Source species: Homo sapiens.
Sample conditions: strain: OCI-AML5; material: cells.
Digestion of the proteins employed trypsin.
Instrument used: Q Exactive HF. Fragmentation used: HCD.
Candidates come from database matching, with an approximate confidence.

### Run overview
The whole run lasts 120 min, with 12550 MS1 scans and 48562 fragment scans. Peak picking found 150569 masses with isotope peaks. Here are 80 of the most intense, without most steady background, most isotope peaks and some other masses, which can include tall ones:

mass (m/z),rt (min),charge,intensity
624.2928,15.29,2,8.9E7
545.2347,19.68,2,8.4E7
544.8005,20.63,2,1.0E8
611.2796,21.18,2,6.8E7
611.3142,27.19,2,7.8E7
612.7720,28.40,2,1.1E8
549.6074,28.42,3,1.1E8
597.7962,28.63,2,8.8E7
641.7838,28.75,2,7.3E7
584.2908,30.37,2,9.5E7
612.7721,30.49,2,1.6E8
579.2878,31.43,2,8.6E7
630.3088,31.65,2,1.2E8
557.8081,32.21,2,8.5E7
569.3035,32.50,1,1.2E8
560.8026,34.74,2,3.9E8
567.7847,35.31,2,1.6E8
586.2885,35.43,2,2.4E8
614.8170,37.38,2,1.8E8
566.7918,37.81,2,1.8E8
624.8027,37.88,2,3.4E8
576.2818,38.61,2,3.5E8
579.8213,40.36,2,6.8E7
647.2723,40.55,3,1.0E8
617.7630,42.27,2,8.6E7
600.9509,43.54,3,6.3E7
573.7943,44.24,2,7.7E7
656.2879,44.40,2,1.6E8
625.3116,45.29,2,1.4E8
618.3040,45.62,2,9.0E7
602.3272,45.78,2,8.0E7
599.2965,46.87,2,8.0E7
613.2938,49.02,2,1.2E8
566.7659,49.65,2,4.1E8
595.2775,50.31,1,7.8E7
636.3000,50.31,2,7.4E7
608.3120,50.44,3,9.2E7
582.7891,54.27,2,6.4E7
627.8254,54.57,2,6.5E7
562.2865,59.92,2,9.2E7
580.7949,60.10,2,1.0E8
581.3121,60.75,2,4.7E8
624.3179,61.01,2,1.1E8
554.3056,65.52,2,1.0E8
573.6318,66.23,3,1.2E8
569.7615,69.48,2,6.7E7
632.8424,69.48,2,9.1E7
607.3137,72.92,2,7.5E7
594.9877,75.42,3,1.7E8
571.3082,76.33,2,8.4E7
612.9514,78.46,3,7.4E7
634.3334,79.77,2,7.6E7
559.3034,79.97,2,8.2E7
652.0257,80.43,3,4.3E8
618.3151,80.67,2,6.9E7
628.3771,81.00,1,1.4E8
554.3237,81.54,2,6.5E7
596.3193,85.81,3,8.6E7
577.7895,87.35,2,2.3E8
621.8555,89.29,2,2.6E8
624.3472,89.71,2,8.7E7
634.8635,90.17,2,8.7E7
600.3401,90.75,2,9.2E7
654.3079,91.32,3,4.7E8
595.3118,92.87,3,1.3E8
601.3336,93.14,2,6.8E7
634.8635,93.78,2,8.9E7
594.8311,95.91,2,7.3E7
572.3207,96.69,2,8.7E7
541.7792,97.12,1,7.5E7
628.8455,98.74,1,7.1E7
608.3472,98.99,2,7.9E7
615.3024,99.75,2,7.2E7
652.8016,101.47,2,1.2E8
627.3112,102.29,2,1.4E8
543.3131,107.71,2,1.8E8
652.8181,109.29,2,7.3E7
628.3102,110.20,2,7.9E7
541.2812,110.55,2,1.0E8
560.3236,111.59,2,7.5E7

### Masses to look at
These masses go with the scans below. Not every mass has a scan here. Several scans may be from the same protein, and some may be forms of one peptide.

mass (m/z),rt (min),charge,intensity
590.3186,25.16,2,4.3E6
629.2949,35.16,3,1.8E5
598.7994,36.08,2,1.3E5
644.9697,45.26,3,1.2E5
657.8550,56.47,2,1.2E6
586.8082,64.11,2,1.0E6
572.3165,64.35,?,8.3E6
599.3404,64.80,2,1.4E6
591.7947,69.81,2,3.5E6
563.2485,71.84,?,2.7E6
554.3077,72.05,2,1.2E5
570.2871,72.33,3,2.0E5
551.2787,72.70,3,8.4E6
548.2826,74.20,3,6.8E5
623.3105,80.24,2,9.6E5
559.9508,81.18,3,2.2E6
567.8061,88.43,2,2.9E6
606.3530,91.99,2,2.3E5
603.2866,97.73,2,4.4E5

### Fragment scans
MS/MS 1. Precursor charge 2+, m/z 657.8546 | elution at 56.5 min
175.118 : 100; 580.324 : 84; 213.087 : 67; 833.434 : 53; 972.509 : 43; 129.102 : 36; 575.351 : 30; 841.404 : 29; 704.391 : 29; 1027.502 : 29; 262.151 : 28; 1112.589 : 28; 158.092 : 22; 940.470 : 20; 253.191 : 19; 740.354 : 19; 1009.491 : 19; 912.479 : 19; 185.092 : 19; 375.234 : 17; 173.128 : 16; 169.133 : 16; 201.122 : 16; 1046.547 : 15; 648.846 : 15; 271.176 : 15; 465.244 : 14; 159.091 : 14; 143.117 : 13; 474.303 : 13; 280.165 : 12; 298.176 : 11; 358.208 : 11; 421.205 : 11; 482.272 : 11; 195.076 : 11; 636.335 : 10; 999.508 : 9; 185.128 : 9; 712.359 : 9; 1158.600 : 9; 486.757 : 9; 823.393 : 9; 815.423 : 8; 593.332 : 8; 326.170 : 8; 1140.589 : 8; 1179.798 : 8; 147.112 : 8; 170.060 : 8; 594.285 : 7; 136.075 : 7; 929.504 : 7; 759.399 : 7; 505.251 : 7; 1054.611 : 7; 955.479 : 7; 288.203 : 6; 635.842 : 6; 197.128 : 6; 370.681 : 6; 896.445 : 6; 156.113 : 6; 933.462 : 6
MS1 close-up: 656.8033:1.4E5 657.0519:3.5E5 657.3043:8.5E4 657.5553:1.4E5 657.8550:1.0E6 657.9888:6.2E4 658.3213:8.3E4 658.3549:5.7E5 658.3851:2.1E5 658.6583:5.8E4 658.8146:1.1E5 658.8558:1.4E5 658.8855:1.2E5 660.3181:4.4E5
Ranked matches:
#1 [Delta:H(2)C(2)]-EGIREETVSLR (prob. 0.90)
Source protein: Proteasome subunit beta type-1 (PSMB1, P20618)
Matched peaks: y1+ +R (175.118); y2+ +L (288.203); y3+ +S (375.234); y4+ +V (474.303); y5+ +T (575.351); y6+ +E (704.391); y7+ +E (833.434); y10++ +GIR (580.324); b2+ +[Delta:H(2)C(2)]-EG (213.087); b3+ +I (326.170); b4+ +R (482.272); b6+ +EE (740.354); b6++ (370.681); b7+ +T (841.404); b7++ (421.205); b8+ +V (940.470); b9+ +S (1027.502); b10+ +L (1140.589); y1-NH3+ (158.092); y2-NH3+ (271.176); y3-NH3+ (358.208); y7-H2O+ (815.423); y8-NH3+ (972.509); y8-NH3++ (486.757); b2-H2O+ (195.076); b4-NH3+ (465.244); b5-NH3+ (594.285); b7-H2O+ (823.393); b9-H2O+ (1009.491); b9-H2O++ (505.251); a2+ (185.092); a3+ (298.176); a6+ (712.359); a8+ (912.479); a9+ (999.508); a10+ (1112.589); precursor-H2O++ (648.846); internal-TV-CO (173.128); internal-TV (201.122)

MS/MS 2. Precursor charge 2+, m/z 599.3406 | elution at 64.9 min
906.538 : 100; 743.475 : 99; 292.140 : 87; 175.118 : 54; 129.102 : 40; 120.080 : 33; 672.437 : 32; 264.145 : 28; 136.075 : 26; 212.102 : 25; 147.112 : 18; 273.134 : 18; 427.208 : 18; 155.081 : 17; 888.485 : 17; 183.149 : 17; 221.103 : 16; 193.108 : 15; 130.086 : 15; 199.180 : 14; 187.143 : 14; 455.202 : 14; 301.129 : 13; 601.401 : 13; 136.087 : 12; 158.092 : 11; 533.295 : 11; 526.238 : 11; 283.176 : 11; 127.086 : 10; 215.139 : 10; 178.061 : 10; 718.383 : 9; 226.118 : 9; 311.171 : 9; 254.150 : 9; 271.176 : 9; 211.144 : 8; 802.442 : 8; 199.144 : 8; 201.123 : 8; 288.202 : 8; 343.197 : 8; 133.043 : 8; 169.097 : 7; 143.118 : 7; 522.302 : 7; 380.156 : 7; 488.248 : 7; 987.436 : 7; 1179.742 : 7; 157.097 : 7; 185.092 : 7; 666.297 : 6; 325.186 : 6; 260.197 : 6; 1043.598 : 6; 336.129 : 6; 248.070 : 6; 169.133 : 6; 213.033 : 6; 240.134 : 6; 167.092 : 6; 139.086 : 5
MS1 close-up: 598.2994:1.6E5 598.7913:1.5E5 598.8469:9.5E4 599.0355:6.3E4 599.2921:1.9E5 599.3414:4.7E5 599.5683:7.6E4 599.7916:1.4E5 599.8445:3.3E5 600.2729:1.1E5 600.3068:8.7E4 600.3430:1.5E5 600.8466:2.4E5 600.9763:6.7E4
Ranked matches:
#1 [Delta:H(2)C(2)]-AGHYAASIIIR (prob. 0.90)
Source protein: Adenosine kinase (ADK, P55263)
Matched peaks: y1+ +R (175.118); y2+ +I (288.202); y5+ +SII (601.401); y6+ +A (672.437); y7+ +A (743.475); y8+ +Y (906.538); y9+ +H (1043.598); y9++ (522.302); b2+ +[Delta:H(2)C(2)]-AG (155.081); b3+ +H (292.140); b4+ +Y (455.202); b5+ +A (526.238); y1-NH3+ (158.092); y2-NH3+ (271.176); b7-H2O+ (666.297); a2+ (127.086); a3+ (264.145); a4+ (427.208); internal-SI (201.123); internal-HY-CO (273.134); internal-HY (301.129); internal-AASI (343.197); Imm-Y (136.075)

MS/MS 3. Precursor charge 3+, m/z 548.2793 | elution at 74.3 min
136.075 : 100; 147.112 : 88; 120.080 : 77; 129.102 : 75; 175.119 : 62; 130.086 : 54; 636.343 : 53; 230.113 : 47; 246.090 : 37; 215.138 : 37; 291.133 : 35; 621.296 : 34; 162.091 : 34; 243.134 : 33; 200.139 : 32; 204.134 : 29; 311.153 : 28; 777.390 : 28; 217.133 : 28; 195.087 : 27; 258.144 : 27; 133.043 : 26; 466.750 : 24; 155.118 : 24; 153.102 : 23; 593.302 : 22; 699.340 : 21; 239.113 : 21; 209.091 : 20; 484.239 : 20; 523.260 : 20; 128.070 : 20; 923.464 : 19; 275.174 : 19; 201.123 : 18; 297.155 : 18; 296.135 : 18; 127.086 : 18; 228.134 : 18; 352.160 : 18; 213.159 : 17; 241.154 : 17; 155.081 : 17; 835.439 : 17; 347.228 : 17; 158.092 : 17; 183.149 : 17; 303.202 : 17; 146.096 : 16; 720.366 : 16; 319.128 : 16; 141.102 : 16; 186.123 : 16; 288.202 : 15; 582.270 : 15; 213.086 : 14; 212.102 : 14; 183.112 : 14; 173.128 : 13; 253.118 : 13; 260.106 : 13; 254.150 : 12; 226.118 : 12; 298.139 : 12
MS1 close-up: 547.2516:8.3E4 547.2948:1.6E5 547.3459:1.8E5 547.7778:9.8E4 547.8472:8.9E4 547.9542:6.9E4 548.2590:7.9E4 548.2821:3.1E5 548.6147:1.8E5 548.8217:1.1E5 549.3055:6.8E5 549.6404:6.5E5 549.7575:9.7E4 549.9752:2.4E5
Ranked matches:
#1 [Delta:H(2)C(2)]-DKVDHVIEVC[Carbamidomethyl]FQK (prob. 0.85)
Source protein: Cullin-4A (CUL4A, Q13619)
Matched peaks: y1+ +K (147.112); y2+ +Q (275.174); y4+ +C[Carbamidomethyl]F (582.270); y7+ +IEV (923.464); b4+ (484.239); b5+ +H (621.296); b5++ (311.153); b6+ +V (720.366); y1-H2O+ (129.102); y1-NH3+ (130.086); y2-NH3+ (258.144); b2-NH3+ (253.118); a5+ (593.302); internal-VDH (352.160); Imm-F (120.080); Imm-C(cam) (133.043)

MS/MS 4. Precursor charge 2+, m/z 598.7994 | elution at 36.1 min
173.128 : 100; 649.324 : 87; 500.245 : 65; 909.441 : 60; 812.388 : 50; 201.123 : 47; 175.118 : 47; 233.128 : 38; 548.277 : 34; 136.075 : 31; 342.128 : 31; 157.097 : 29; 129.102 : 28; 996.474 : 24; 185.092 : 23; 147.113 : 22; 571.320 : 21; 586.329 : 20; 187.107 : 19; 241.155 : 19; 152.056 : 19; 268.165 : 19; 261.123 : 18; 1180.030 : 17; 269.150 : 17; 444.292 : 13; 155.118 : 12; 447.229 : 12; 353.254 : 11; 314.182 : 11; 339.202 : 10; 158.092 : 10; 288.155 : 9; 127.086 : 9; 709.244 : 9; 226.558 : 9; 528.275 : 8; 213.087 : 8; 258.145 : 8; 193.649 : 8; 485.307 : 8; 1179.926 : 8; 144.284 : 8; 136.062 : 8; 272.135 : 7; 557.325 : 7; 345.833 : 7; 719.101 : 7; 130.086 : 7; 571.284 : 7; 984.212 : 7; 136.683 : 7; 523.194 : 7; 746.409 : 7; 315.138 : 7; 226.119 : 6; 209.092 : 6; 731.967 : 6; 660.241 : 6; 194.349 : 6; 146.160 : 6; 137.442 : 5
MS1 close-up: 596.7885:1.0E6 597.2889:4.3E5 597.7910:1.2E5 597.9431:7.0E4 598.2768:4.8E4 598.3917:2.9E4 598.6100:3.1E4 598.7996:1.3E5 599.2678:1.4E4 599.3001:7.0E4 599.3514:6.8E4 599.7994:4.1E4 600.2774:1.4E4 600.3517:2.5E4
Ranked matches:
#1 SLSPYTTSANR (prob. 0.99)
Source protein: Metastasis-associated protein MTA2 (MTA2, O94776)
Matched peaks: y1+ +R (175.118); y4+ +SAN (447.229); y7+ +YTT (812.388); y8+ +P (909.441); y9+ +S (996.474); b2+ +SL (201.123); b3+ +S (288.155); b6+ +PYT (649.324); y1-NH3+ (158.092); y2-NH3+ (272.135); a2+ (173.128); internal-SP-CO (157.097); internal-SP (185.092); internal-PY-CO (233.128); internal-PY (261.123); Imm-Y (136.075)

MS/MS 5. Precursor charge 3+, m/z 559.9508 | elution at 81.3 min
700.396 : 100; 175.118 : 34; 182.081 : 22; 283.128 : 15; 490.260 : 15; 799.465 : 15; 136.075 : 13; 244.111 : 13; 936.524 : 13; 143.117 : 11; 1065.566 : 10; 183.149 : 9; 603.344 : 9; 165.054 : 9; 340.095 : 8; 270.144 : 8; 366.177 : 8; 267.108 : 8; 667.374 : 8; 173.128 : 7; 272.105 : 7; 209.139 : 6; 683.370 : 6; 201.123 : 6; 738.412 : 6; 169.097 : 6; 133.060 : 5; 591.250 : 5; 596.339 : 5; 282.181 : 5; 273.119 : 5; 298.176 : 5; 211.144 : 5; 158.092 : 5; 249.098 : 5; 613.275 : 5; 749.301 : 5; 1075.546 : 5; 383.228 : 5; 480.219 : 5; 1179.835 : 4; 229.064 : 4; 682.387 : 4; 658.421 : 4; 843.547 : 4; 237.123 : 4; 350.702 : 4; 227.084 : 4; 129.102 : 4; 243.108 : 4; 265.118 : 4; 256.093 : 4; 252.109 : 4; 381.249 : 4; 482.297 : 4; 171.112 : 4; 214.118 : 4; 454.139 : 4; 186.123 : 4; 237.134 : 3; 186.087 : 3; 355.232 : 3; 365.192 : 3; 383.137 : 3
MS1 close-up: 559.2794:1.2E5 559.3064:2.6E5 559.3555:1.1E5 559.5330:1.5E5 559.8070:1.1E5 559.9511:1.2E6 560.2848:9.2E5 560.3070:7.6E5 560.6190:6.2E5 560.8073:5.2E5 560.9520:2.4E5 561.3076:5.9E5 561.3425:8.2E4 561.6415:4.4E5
Ranked matches:
#1 [Delta:H(2)C(2)]-NMQNVEHVPLSLDR (prob. 0.85)
Source protein: Proteasome subunit beta type-1 (PSMB1, P20618)
Matched peaks: y1+ +R (175.118); y4+ +SLD (490.260); y5+ +L (603.344); y6+ +P (700.396); y6++ (350.702); y7+ +V (799.465); y8+ +H (936.524); y9+ +E (1065.566); b2+ +[Delta:H(2)C(2)]-NM (272.105); b5+ +QNV (613.275); y1-NH3+ (158.092); y2-NH3+ (273.119); y4-NH3++ (237.123); y6-H2O+ (682.387); y6-NH3+ (683.370); b3-NH3+ (383.137); a2+ (244.111); internal-LS-CO (173.128); internal-PL-CO (183.149); internal-NV-CO (186.123); internal-LS (201.123); internal-HV-CO (209.139); internal-PL (211.144); internal-NV (214.118); internal-HV (237.134); internal-QN (243.108); internal-EH-H2O (249.098); internal-EH (267.108); internal-PLS (298.176); internal-VEH (366.177); internal-NVEH (480.219)

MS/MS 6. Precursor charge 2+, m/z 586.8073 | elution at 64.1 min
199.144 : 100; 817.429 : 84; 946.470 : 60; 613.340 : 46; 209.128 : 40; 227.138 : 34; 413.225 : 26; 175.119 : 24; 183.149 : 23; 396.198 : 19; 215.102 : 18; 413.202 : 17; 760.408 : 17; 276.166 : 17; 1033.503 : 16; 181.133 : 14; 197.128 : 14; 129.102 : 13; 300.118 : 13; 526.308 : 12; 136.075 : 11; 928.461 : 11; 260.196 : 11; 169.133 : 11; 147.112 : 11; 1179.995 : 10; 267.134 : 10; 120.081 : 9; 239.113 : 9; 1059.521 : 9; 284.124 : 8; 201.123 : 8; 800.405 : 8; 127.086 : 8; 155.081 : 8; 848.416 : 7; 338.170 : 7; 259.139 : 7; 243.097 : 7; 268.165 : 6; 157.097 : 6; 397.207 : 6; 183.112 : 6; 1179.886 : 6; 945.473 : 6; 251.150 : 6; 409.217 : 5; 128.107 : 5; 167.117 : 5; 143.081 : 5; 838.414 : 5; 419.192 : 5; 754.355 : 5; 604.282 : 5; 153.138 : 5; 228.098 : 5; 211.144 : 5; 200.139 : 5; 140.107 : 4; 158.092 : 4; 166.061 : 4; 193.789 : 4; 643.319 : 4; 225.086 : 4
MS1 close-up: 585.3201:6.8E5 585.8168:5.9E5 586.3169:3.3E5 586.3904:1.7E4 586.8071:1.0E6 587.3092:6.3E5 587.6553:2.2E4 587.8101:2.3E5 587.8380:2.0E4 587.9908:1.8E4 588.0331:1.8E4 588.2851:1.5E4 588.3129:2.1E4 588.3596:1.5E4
Ranked matches:
#1 [Delta:H(2)C(2)]-LSEGFSIHTR (prob. 0.90)
Source protein: Proteasome subunit beta type-1 (PSMB1, P20618)
Matched peaks: y1+ +R (175.119); y2+ +T (276.166); y3+ +H (413.225); y4+ +I (526.308); y5+ +S (613.340); y6+ +F (760.408); y7+ +G (817.429); y7++ (409.217); y8+ +E (946.470); y9+ +S (1033.503); b1+ +[Delta:H(2)C(2)]-L (140.107); b2+ +S (227.138); b4+ +EG (413.202); y1-NH3+ (158.092); y2-NH3+ (259.139); y3-NH3+ (396.198); y7-NH3+ (800.405); y8-H2O+ (928.461); b2-H2O+ (209.128); b3-H2O+ (338.170); a2+ (199.144); internal-SI-H2O (183.112); internal-SI (201.123); internal-HT (239.113); internal-IH (251.150); Imm-F (120.081)

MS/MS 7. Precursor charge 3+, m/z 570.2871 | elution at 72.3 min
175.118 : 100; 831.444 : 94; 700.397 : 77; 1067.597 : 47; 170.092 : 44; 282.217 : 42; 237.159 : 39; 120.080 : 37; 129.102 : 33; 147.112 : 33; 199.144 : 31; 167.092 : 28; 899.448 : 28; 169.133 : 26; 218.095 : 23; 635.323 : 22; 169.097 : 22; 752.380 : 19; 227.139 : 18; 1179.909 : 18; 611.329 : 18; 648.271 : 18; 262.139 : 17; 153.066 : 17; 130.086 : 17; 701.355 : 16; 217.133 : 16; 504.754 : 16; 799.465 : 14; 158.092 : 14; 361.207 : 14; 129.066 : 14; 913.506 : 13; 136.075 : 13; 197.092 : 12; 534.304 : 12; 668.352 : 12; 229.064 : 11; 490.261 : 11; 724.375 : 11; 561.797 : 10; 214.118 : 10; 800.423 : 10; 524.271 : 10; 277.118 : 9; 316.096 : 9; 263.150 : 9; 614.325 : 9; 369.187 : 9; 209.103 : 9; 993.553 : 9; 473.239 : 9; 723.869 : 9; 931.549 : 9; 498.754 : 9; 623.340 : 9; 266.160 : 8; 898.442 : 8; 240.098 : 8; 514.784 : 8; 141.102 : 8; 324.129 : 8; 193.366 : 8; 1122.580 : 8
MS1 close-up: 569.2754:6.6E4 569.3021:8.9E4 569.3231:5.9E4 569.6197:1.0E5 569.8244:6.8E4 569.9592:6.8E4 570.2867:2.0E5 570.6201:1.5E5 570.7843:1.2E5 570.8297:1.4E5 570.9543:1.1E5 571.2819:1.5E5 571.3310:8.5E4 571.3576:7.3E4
Compared with scan 5, the neutral mass is about 31.01 Da heavier. Recurring here: that scan's y1+, y4+, y6+ and y7+.
Ranked matches:
#1 NMQNVEH[Carbamidomethyl]VPLSLDR (prob. 0.75)
Source protein: Proteasome subunit beta type-1 (PSMB1, P20618), if the peptide is right
Matched peaks: y1+ +R (175.118); y4+ +SLD (490.261); y6+ +PL (700.397); y7+ +V (799.465); y8+ +H[Carbamidomethyl] (993.553); y9+ +E (1122.580); y9++ (561.797); y10++ +V (611.329); y11++ +N (668.352); y1-NH3+ (158.092); y4-NH3+ (473.239); y12-NH3++ (723.869); b2-NH3+ (229.064); b12-H2O++ (701.355); a2+ (218.095); y12-NH3++ M+1 (724.375)

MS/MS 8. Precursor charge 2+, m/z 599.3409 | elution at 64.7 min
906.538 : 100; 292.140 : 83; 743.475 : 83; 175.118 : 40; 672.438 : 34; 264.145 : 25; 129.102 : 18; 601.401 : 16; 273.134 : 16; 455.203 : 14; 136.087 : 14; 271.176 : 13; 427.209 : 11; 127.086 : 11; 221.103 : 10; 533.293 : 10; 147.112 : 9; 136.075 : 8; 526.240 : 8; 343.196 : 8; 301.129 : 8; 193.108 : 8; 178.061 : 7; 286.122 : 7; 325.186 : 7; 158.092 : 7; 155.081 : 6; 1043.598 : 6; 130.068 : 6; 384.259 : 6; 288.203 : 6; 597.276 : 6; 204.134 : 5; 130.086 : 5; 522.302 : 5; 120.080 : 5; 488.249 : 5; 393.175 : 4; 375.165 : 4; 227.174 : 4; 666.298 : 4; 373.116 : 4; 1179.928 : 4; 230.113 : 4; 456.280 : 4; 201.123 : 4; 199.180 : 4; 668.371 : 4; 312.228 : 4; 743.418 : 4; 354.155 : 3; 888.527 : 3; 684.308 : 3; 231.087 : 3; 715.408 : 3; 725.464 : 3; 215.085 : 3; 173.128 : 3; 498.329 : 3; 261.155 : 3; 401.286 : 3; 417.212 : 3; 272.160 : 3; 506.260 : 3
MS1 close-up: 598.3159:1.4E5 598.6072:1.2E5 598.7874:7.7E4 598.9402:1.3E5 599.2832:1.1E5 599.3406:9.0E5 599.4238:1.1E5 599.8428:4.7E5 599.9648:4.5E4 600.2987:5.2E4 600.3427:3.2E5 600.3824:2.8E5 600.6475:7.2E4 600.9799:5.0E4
Same precursor as scan 2 and at about the same time. The peaks in common include that scan's y1+, y2+, y5+, y6+, y7+, y8+, y9+ and y9++.
Ranked matches:
#1 [Delta:H(2)C(2)]-AGHYAASIIIR (prob. 0.90)
Source protein: Adenosine kinase (ADK, P55263)
Matched peaks: y1+ +R (175.118); y2+ +I (288.203); y3+ +I (401.286); y5+ +SI (601.401); y6+ +A (672.438); y7+ +A (743.475); y8+ +Y (906.538); y9+ +H (1043.598); y9++ (522.302); b2+ +[Delta:H(2)C(2)]-AG (155.081); b3+ +H (292.140); b4+ +Y (455.203); b5+ +A (526.240); b6+ +A (597.276); b7+ +S (684.308); y1-NH3+ (158.092); y2-NH3+ (271.176); y3-NH3+ (384.259); y7-H2O+ (725.464); y8-H2O+ (888.527); b7-H2O+ (666.298); a2+ (127.086); a3+ (264.145); a4+ (427.209); internal-SI-CO (173.128); internal-II-CO (199.180); internal-SI (201.123); internal-II (227.174); internal-AAS (230.113); internal-ASI (272.160); internal-HY-CO (273.134); internal-HY (301.129); internal-AASI (343.196); internal-YAAS (393.175); Imm-Y (136.075)

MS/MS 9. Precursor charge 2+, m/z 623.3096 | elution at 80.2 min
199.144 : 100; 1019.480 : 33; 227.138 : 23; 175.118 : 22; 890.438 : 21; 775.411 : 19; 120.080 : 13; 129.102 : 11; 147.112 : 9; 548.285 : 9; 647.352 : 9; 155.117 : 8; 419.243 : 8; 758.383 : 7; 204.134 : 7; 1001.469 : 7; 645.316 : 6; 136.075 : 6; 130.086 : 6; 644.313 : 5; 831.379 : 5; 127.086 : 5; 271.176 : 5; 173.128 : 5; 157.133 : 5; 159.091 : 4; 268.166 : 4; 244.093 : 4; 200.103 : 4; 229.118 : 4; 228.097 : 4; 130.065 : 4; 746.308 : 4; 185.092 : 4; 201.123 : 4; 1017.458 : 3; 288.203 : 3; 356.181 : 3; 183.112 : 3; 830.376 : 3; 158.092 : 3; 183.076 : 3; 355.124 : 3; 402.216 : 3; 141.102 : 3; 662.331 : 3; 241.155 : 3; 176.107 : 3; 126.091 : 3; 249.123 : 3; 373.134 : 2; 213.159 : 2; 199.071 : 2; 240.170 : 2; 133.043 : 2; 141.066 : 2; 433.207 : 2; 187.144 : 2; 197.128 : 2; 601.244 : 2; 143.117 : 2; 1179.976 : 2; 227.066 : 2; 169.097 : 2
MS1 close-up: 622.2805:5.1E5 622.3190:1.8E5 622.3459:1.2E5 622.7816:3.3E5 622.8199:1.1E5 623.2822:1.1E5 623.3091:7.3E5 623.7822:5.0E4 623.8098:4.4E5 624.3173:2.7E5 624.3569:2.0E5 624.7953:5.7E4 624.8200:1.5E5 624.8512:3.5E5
Ranked matches:
#1 [Delta:H(2)C(2)]-SLEDQVEMLR (prob. 0.75)
Source protein: Glucosidase 2 subunit beta (PRKCSH, P14314), if the peptide is right
Matched peaks: y1+ +R (175.118); y2+ +L (288.203); y3+ +M (419.243); y4+ +E (548.285); y5+ +V (647.352); y6+ +Q (775.411); y7+ +D (890.438); y8+ +E (1019.480); b2+ +[Delta:H(2)C(2)]-SL (227.138); b3+ +E (356.181); y1-NH3+ (158.092); y2-NH3+ (271.176); y3-NH3+ (402.216); y6-NH3+ (758.383); y8-H2O+ (1001.469); a2+ (199.144); internal-VE-CO (201.123); internal-VE (229.118); internal-DQ (244.093); internal-EDQ-H2O (355.124); internal-EDQ (373.134)

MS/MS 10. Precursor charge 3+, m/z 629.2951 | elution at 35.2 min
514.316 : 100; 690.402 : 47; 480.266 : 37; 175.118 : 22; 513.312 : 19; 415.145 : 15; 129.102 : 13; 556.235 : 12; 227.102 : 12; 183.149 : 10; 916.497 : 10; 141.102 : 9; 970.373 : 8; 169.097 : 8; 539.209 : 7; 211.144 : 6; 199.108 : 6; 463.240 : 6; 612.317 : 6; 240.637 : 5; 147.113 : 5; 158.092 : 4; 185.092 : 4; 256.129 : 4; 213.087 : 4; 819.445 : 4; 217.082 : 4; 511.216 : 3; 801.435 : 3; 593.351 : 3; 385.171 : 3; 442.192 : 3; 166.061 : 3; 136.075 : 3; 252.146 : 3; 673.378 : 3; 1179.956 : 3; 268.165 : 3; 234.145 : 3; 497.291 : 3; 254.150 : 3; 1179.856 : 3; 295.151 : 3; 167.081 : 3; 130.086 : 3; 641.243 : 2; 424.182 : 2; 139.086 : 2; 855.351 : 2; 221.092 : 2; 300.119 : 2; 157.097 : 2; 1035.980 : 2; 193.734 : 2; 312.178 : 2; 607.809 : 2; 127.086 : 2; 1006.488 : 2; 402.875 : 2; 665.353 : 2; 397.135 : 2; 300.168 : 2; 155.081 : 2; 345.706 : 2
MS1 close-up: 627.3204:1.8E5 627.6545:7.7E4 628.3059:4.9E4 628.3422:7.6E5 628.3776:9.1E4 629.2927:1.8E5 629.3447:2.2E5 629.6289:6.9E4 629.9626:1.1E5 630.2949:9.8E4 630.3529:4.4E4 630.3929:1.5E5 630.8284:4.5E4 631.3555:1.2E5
Ranked matches:
#1 PASEGNPSDDPEPLPAHR (prob. 0.99)
Source protein: E3 ubiquitin-protein ligase UBR5 (UBR5, O95071)
Matched peaks: y1+ +R (175.118); y2+ +H (312.178); y4+ +PA (480.266); y4++ (240.637); y5+ +L (593.351); y6+ +P (690.402); y6++ (345.706); y7+ +E (819.445); y8+ +P (916.497); b2+ +PA (169.097); b3+ +S (256.129); b4+ +E (385.171); b5+ +G (442.192); b6+ +N (556.235); b9+ +PSD (855.351); b10+ +D (970.373); y1-NH3+ (158.092); y2-NH3+ (295.151); y4-NH3+ (463.240); y6-NH3+ (673.378); y7-H2O+ (801.435); b5-H2O+ (424.182); b6-NH3+ (539.209); a2+ (141.102); internal-PS-CO (157.097); internal-PS-H2O (167.081); internal-PL-CO (183.149); internal-PS (185.092); internal-PE-CO (199.108); internal-PL (211.144); internal-DP (213.087); internal-SE (217.082); internal-PE (227.102); internal-PSD (300.119); internal-PSDD (415.145); internal-PSDDPE (641.243)

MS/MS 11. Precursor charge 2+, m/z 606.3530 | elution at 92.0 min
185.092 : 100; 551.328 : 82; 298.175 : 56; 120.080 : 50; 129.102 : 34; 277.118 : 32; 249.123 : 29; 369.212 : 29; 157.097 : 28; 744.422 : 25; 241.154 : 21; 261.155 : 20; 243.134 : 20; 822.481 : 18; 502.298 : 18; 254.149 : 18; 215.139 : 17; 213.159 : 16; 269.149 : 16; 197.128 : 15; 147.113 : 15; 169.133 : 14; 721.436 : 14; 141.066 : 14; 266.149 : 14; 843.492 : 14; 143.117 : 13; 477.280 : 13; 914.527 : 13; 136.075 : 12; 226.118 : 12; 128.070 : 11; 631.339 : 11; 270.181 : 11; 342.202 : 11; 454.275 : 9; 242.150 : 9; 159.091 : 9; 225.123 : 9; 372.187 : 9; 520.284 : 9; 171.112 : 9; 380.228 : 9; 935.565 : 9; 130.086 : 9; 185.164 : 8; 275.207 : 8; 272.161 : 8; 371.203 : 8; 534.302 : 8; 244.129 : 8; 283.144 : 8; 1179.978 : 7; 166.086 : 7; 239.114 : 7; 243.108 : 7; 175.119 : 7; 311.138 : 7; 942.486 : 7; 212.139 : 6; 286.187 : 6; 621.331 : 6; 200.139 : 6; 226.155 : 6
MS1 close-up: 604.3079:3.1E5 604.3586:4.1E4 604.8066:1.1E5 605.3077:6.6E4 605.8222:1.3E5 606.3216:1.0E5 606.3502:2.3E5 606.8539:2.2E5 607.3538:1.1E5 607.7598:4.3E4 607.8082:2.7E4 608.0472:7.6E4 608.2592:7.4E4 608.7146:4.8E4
Ranked matches:
#1 [Delta:H(2)C(2)]-TGLAVLELQNK (prob. 0.85)
Source protein: Protein strawberry notch homolog 1 (SBNO1, A3KN83)
Matched peaks: y1+ +K (147.113); y2+ +N (261.155); y4+ +LQ (502.298); y5+ +E (631.339); y6+ +L (744.422); y7+ +V (843.492); y8+ +A (914.527); b1+ +[Delta:H(2)C(2)]-T (128.070); b2+ +G (185.092); b3+ +L (298.175); b4+ +A (369.212); y1-H2O+ (129.102); y1-NH3+ (130.086); y2-NH3+ (244.129); y3-H2O+ (371.203); y3-NH3+ (372.187); y10-NH3++ (534.302); a2+ (157.097); a3+ (270.181); internal-GLA (242.150); internal-VLE (342.202)

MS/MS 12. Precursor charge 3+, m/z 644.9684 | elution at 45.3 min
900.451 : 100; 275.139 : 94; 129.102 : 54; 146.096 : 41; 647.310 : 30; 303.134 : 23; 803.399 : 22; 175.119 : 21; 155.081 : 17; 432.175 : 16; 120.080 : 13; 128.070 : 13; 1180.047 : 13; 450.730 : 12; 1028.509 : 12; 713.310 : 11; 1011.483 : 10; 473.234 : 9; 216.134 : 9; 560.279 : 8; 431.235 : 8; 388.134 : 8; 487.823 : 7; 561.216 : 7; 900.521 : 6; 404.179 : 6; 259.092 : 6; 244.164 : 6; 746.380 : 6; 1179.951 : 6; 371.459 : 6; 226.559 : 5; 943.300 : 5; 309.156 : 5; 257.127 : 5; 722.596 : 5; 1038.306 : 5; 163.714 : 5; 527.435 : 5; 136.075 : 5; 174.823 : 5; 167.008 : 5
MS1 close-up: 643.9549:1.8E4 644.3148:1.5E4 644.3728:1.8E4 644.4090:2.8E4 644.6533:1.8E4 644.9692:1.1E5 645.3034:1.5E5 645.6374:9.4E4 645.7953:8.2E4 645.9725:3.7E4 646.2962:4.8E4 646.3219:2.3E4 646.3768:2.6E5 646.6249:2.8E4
Ranked matches:
#1 [Delta:H(2)C(2)]-EFEEESKQPGVSEQQR (prob. 0.90)
Source protein: Metastasis-associated protein MTA2 (MTA2, O94776)
Matched peaks: y1+ +R (175.119); y3+ +QQ (431.235); y4+ +E (560.279); y5+ +S (647.310); y6+ +V (746.380); y7+ +G (803.399); y8+ +P (900.451); y8++ (450.730); y9+ +Q (1028.509); b2+ +[Delta:H(2)C(2)]-EF (303.134); b3+ +E (432.175); b4+ +E (561.216); y9-NH3+ (1011.483); a1+ (128.070); a2+ (275.139); a3+ (404.179); internal-PG (155.081); internal-SK (216.134); internal-EE (259.092); internal-EEE (388.134); internal-ESKQ (473.234); Imm-F (120.080)

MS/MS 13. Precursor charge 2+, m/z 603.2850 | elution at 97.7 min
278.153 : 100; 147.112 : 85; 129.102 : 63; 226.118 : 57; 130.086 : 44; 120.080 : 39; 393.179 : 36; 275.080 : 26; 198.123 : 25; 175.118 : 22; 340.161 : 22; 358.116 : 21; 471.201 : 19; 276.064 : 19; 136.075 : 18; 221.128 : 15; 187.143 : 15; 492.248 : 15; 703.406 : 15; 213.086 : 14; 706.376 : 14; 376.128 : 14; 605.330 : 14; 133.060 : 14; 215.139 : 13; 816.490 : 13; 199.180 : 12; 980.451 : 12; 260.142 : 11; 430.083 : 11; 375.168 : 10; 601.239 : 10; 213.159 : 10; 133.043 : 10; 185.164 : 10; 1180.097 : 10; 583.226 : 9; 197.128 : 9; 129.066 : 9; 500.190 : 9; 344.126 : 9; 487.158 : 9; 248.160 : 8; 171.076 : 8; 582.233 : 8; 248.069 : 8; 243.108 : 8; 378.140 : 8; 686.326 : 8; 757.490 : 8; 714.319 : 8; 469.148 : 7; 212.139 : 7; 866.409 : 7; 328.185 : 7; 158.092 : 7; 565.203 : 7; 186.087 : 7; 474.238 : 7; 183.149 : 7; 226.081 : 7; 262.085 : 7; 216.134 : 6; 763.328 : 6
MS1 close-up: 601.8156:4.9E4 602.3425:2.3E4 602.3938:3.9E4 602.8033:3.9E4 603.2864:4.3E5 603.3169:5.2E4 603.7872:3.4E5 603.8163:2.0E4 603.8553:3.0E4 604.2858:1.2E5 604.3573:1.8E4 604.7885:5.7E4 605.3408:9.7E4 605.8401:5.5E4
Ranked matches:
#1 PQNC[Carbamidomethyl]TLVDMK (prob. 0.99)
Source protein: Bifunctional phosphoribosylaminoimidazole carboxylase/phosphoribosylaminoimidazole succinocarboxamide synthetase (PAICS, P22234)
Matched peaks: y1+ +K (147.112); y2+ +M (278.153); y3+ +D (393.179); y4+ +V (492.248); y5+ +L (605.330); y6+ +T (706.376); y7+ +C[Carbamidomethyl] (866.409); y8+ +N (980.451); b2+ +PQ (226.118); b3+ +N (340.161); b4+ +C[Carbamidomethyl] (500.190); b5+ +T (601.239); b6+ +L (714.319); y1-H2O+ (129.102); y1-NH3+ (130.086); y2-H2O+ (260.142); y3-H2O+ (375.168); y4-H2O+ (474.238); b5-H2O+ (583.226); a2+ (198.123); a6+ (686.326); internal-LV-CO (185.164); internal-TL-CO (187.143); internal-TL-H2O (197.128); internal-LV (213.159); internal-TL (215.139); internal-QN (243.108); internal-C[Carbamidomethyl]T (262.085); internal-NC[Carbamidomethyl] (275.080); internal-LVD (328.185); internal-NC[Carbamidomethyl]T-H2O (358.116); internal-NC[Carbamidomethyl]T (376.128); Imm-C(cam) (133.043)

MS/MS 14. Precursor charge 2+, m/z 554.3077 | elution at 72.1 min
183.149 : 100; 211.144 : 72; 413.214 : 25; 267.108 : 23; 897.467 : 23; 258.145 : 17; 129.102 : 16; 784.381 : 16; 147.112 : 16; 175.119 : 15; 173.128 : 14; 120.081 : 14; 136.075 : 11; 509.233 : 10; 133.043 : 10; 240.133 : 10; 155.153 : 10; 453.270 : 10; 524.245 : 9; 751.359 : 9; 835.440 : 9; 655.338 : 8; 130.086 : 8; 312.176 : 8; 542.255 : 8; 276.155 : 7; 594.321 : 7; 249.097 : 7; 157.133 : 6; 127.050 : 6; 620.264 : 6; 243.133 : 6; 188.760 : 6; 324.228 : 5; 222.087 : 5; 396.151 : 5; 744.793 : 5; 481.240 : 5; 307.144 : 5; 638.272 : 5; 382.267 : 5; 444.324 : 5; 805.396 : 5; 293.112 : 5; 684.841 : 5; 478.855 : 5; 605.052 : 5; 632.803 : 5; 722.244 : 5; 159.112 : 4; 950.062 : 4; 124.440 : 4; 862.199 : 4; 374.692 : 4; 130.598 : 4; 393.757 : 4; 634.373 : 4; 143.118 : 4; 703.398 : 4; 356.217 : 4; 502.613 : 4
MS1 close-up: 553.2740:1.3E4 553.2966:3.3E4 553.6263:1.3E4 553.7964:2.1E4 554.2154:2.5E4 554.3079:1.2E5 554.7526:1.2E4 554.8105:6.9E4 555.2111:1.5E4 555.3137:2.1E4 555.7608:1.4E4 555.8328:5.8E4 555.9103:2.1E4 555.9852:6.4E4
Ranked matches:
#1 [Delta:H(2)C(2)]-LALELEHEK (prob. 0.85)
Source protein: Golgin subfamily A member 3 (GOLGA3, Q08378)
Matched peaks: y1+ +K (147.112); y2+ +E (276.155); y3+ +H (413.214); y4+ +E (542.255); y5+ +L (655.338); y6+ +E (784.381); y7+ +L (897.467); b2+ +[Delta:H(2)C(2)]-LA (211.144); b3+ +L (324.228); b4+ +E (453.270); y1-H2O+ (129.102); y1-NH3+ (130.086); y2-H2O+ (258.145); y4-H2O+ (524.245); a2+ (183.149); internal-LE (243.133); internal-EH-H2O (249.097); internal-EH (267.108); internal-LEL (356.217); internal-EHE (396.151); internal-ELEH (509.233)

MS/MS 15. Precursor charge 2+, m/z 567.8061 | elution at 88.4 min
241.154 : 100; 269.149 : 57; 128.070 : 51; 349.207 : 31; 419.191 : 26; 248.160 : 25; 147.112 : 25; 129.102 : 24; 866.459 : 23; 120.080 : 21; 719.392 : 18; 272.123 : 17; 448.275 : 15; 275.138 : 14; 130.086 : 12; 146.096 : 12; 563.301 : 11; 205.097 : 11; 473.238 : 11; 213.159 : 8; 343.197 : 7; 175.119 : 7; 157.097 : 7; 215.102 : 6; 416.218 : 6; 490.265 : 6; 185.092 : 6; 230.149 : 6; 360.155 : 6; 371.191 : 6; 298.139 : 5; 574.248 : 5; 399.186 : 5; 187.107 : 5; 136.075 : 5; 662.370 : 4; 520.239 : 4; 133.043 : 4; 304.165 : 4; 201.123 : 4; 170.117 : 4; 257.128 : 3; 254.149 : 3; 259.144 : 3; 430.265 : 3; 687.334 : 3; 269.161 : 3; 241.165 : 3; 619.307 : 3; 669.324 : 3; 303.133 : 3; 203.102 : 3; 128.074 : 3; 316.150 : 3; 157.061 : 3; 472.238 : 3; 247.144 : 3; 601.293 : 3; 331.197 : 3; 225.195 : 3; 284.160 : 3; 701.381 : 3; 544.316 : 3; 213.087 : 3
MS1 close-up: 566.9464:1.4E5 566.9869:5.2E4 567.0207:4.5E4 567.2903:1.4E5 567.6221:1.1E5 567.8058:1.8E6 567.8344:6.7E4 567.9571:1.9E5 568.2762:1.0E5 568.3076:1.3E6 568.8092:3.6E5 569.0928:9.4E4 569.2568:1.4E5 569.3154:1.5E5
Ranked matches:
#1 [Delta:H(2)C(2)]-IEFGVDVTTK (prob. 0.85)
Source protein: Bifunctional phosphoribosylaminoimidazole carboxylase/phosphoribosylaminoimidazole succinocarboxamide synthetase (PAICS, P22234)
Matched peaks: y1+ +K (147.112); y2+ +T (248.160); y3+ +T (349.207); y4+ +V (448.275); y5+ +D (563.301); y6+ +V (662.370); y7+ +G (719.392); y8+ +F (866.459); b2+ +[Delta:H(2)C(2)]-IE (269.149); b3+ +F (416.218); b4+ +G (473.238); b6+ +VD (687.334); y1-H2O+ (129.102); y1-NH3+ (130.086); y2-H2O+ (230.149); y3-H2O+ (331.197); y4-H2O+ (430.265); y7-H2O+ (701.381); b6-H2O+ (669.324); a2+ (241.154); internal-GV (157.097); internal-TT-H2O (185.092); internal-VD-CO (187.107); internal-VT (201.123); internal-TT (203.102); internal-FG (205.097); internal-VD (215.102); internal-GVD (272.123); internal-DVT-H2O (298.139); internal-FGV (304.165); internal-DVT (316.150); internal-GVDV (371.191); internal-FGVD (419.191); Imm-F (120.080)

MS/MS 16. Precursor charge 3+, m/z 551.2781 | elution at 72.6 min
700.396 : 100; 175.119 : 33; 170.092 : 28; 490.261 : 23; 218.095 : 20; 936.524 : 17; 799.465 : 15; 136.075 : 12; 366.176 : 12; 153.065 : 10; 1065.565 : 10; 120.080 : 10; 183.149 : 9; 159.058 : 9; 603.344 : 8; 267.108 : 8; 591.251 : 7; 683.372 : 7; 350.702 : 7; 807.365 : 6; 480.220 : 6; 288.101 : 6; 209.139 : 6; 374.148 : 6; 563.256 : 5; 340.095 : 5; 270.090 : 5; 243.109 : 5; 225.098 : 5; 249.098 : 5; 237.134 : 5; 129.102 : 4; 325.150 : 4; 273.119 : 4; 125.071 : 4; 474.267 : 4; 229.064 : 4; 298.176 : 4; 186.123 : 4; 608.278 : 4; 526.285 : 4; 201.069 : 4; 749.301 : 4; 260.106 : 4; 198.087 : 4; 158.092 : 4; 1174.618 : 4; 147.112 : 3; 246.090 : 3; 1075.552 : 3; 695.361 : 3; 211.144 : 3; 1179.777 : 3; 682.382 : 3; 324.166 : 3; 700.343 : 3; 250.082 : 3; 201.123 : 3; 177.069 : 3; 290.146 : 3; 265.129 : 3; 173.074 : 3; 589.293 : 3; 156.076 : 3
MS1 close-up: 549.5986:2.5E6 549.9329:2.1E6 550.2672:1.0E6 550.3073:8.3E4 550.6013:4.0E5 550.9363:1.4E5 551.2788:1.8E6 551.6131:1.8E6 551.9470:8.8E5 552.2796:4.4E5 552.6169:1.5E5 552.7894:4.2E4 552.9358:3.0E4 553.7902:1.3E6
Compared with scan 5, this peptide measures about 26.02 Da lighter. Recurring here: scan 5's y1+, y4+, y5+, y6+, y6++, y7+, y8+ and y9+. Moved by the same mass: that scan's b2+ to 246.090.
Ranked matches:
#1 NMQNVEHVPLSLDR (prob. 0.99)
Source protein: Proteasome subunit beta type-1 (PSMB1, P20618)
Matched peaks: y1+ +R (175.119); y2+ +D (290.146); y4+ +SL (490.261); y5+ +L (603.344); y6+ +P (700.396); y6++ (350.702); y7+ +V (799.465); y8+ +H (936.524); y9+ +E (1065.565); b2+ +NM (246.090); b3+ +Q (374.148); y1-NH3+ (158.092); y2-NH3+ (273.119); y6-H2O+ (682.382); y6-NH3+ (683.372); y12-NH3++ (695.361); b2-NH3+ (229.064); a2+ (218.095); internal-PL-CO (183.149); internal-LS (201.123); internal-HV-CO (209.139); internal-PL (211.144); internal-HV (237.134); internal-QN (243.109); internal-EH-H2O (249.098); internal-MQ (260.106); internal-EH (267.108); internal-PLS (298.176); internal-VEH (366.176); internal-NVEH (480.220); internal-PLSLD (526.285)

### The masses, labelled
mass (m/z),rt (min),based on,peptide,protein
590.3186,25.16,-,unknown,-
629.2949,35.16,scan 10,PASEGNPSDDPEPLPAHR,UBR5
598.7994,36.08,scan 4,SLSPYTTSANR,MTA2
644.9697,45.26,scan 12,[Delta:H(2)C(2)]-EFEEESKQPGVSEQQR,MTA2
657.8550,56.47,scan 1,[Delta:H(2)C(2)]-EGIREETVSLR,PSMB1
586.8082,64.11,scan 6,[Delta:H(2)C(2)]-LSEGFSIHTR,PSMB1
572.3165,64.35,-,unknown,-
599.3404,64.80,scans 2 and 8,[Delta:H(2)C(2)]-AGHYAASIIIR,ADK
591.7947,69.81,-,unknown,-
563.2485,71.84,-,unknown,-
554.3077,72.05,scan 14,[Delta:H(2)C(2)]-LALELEHEK,GOLGA3
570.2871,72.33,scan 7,NMQNVEH[Carbamidomethyl]VPLSLDR (uncertain),"PSMB1, if the peptide is right"
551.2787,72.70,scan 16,NMQNVEHVPLSLDR,PSMB1
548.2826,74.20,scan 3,[Delta:H(2)C(2)]-DKVDHVIEVC[Carbamidomethyl]FQK,CUL4A
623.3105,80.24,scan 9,[Delta:H(2)C(2)]-SLEDQVEMLR (uncertain),"PRKCSH, if the peptide is right"
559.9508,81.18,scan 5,[Delta:H(2)C(2)]-NMQNVEHVPLSLDR,PSMB1
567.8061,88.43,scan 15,[Delta:H(2)C(2)]-IEFGVDVTTK,PAICS
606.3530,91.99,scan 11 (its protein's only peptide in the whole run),[Delta:H(2)C(2)]-TGLAVLELQNK,SBNO1 (rests on one peptide)
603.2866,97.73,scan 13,PQNC[Carbamidomethyl]TLVDMK,PAICS

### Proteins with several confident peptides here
- Scans 1, 5, 6 and 16: 3 peptides of Proteasome subunit beta type-1 (PSMB1, P20618). These scans cover residues 57-66, 185-198 and 229-239 of its 241 residues. Scan 7 may belong here too.
- Scans 4 and 12: 2 peptides of Metastasis-associated protein MTA2 (MTA2, O94776). These scans cover residues 65-80 and 433-443 of its 668 residues.
- Scans 13 and 15: 2 peptides of Bifunctional phosphoribosylaminoimidazole carboxylase/phosphoribosylaminoimidazole succinocarboxamide synthetase (PAICS, P22234). These scans cover residues 182-201 of its 425 residues.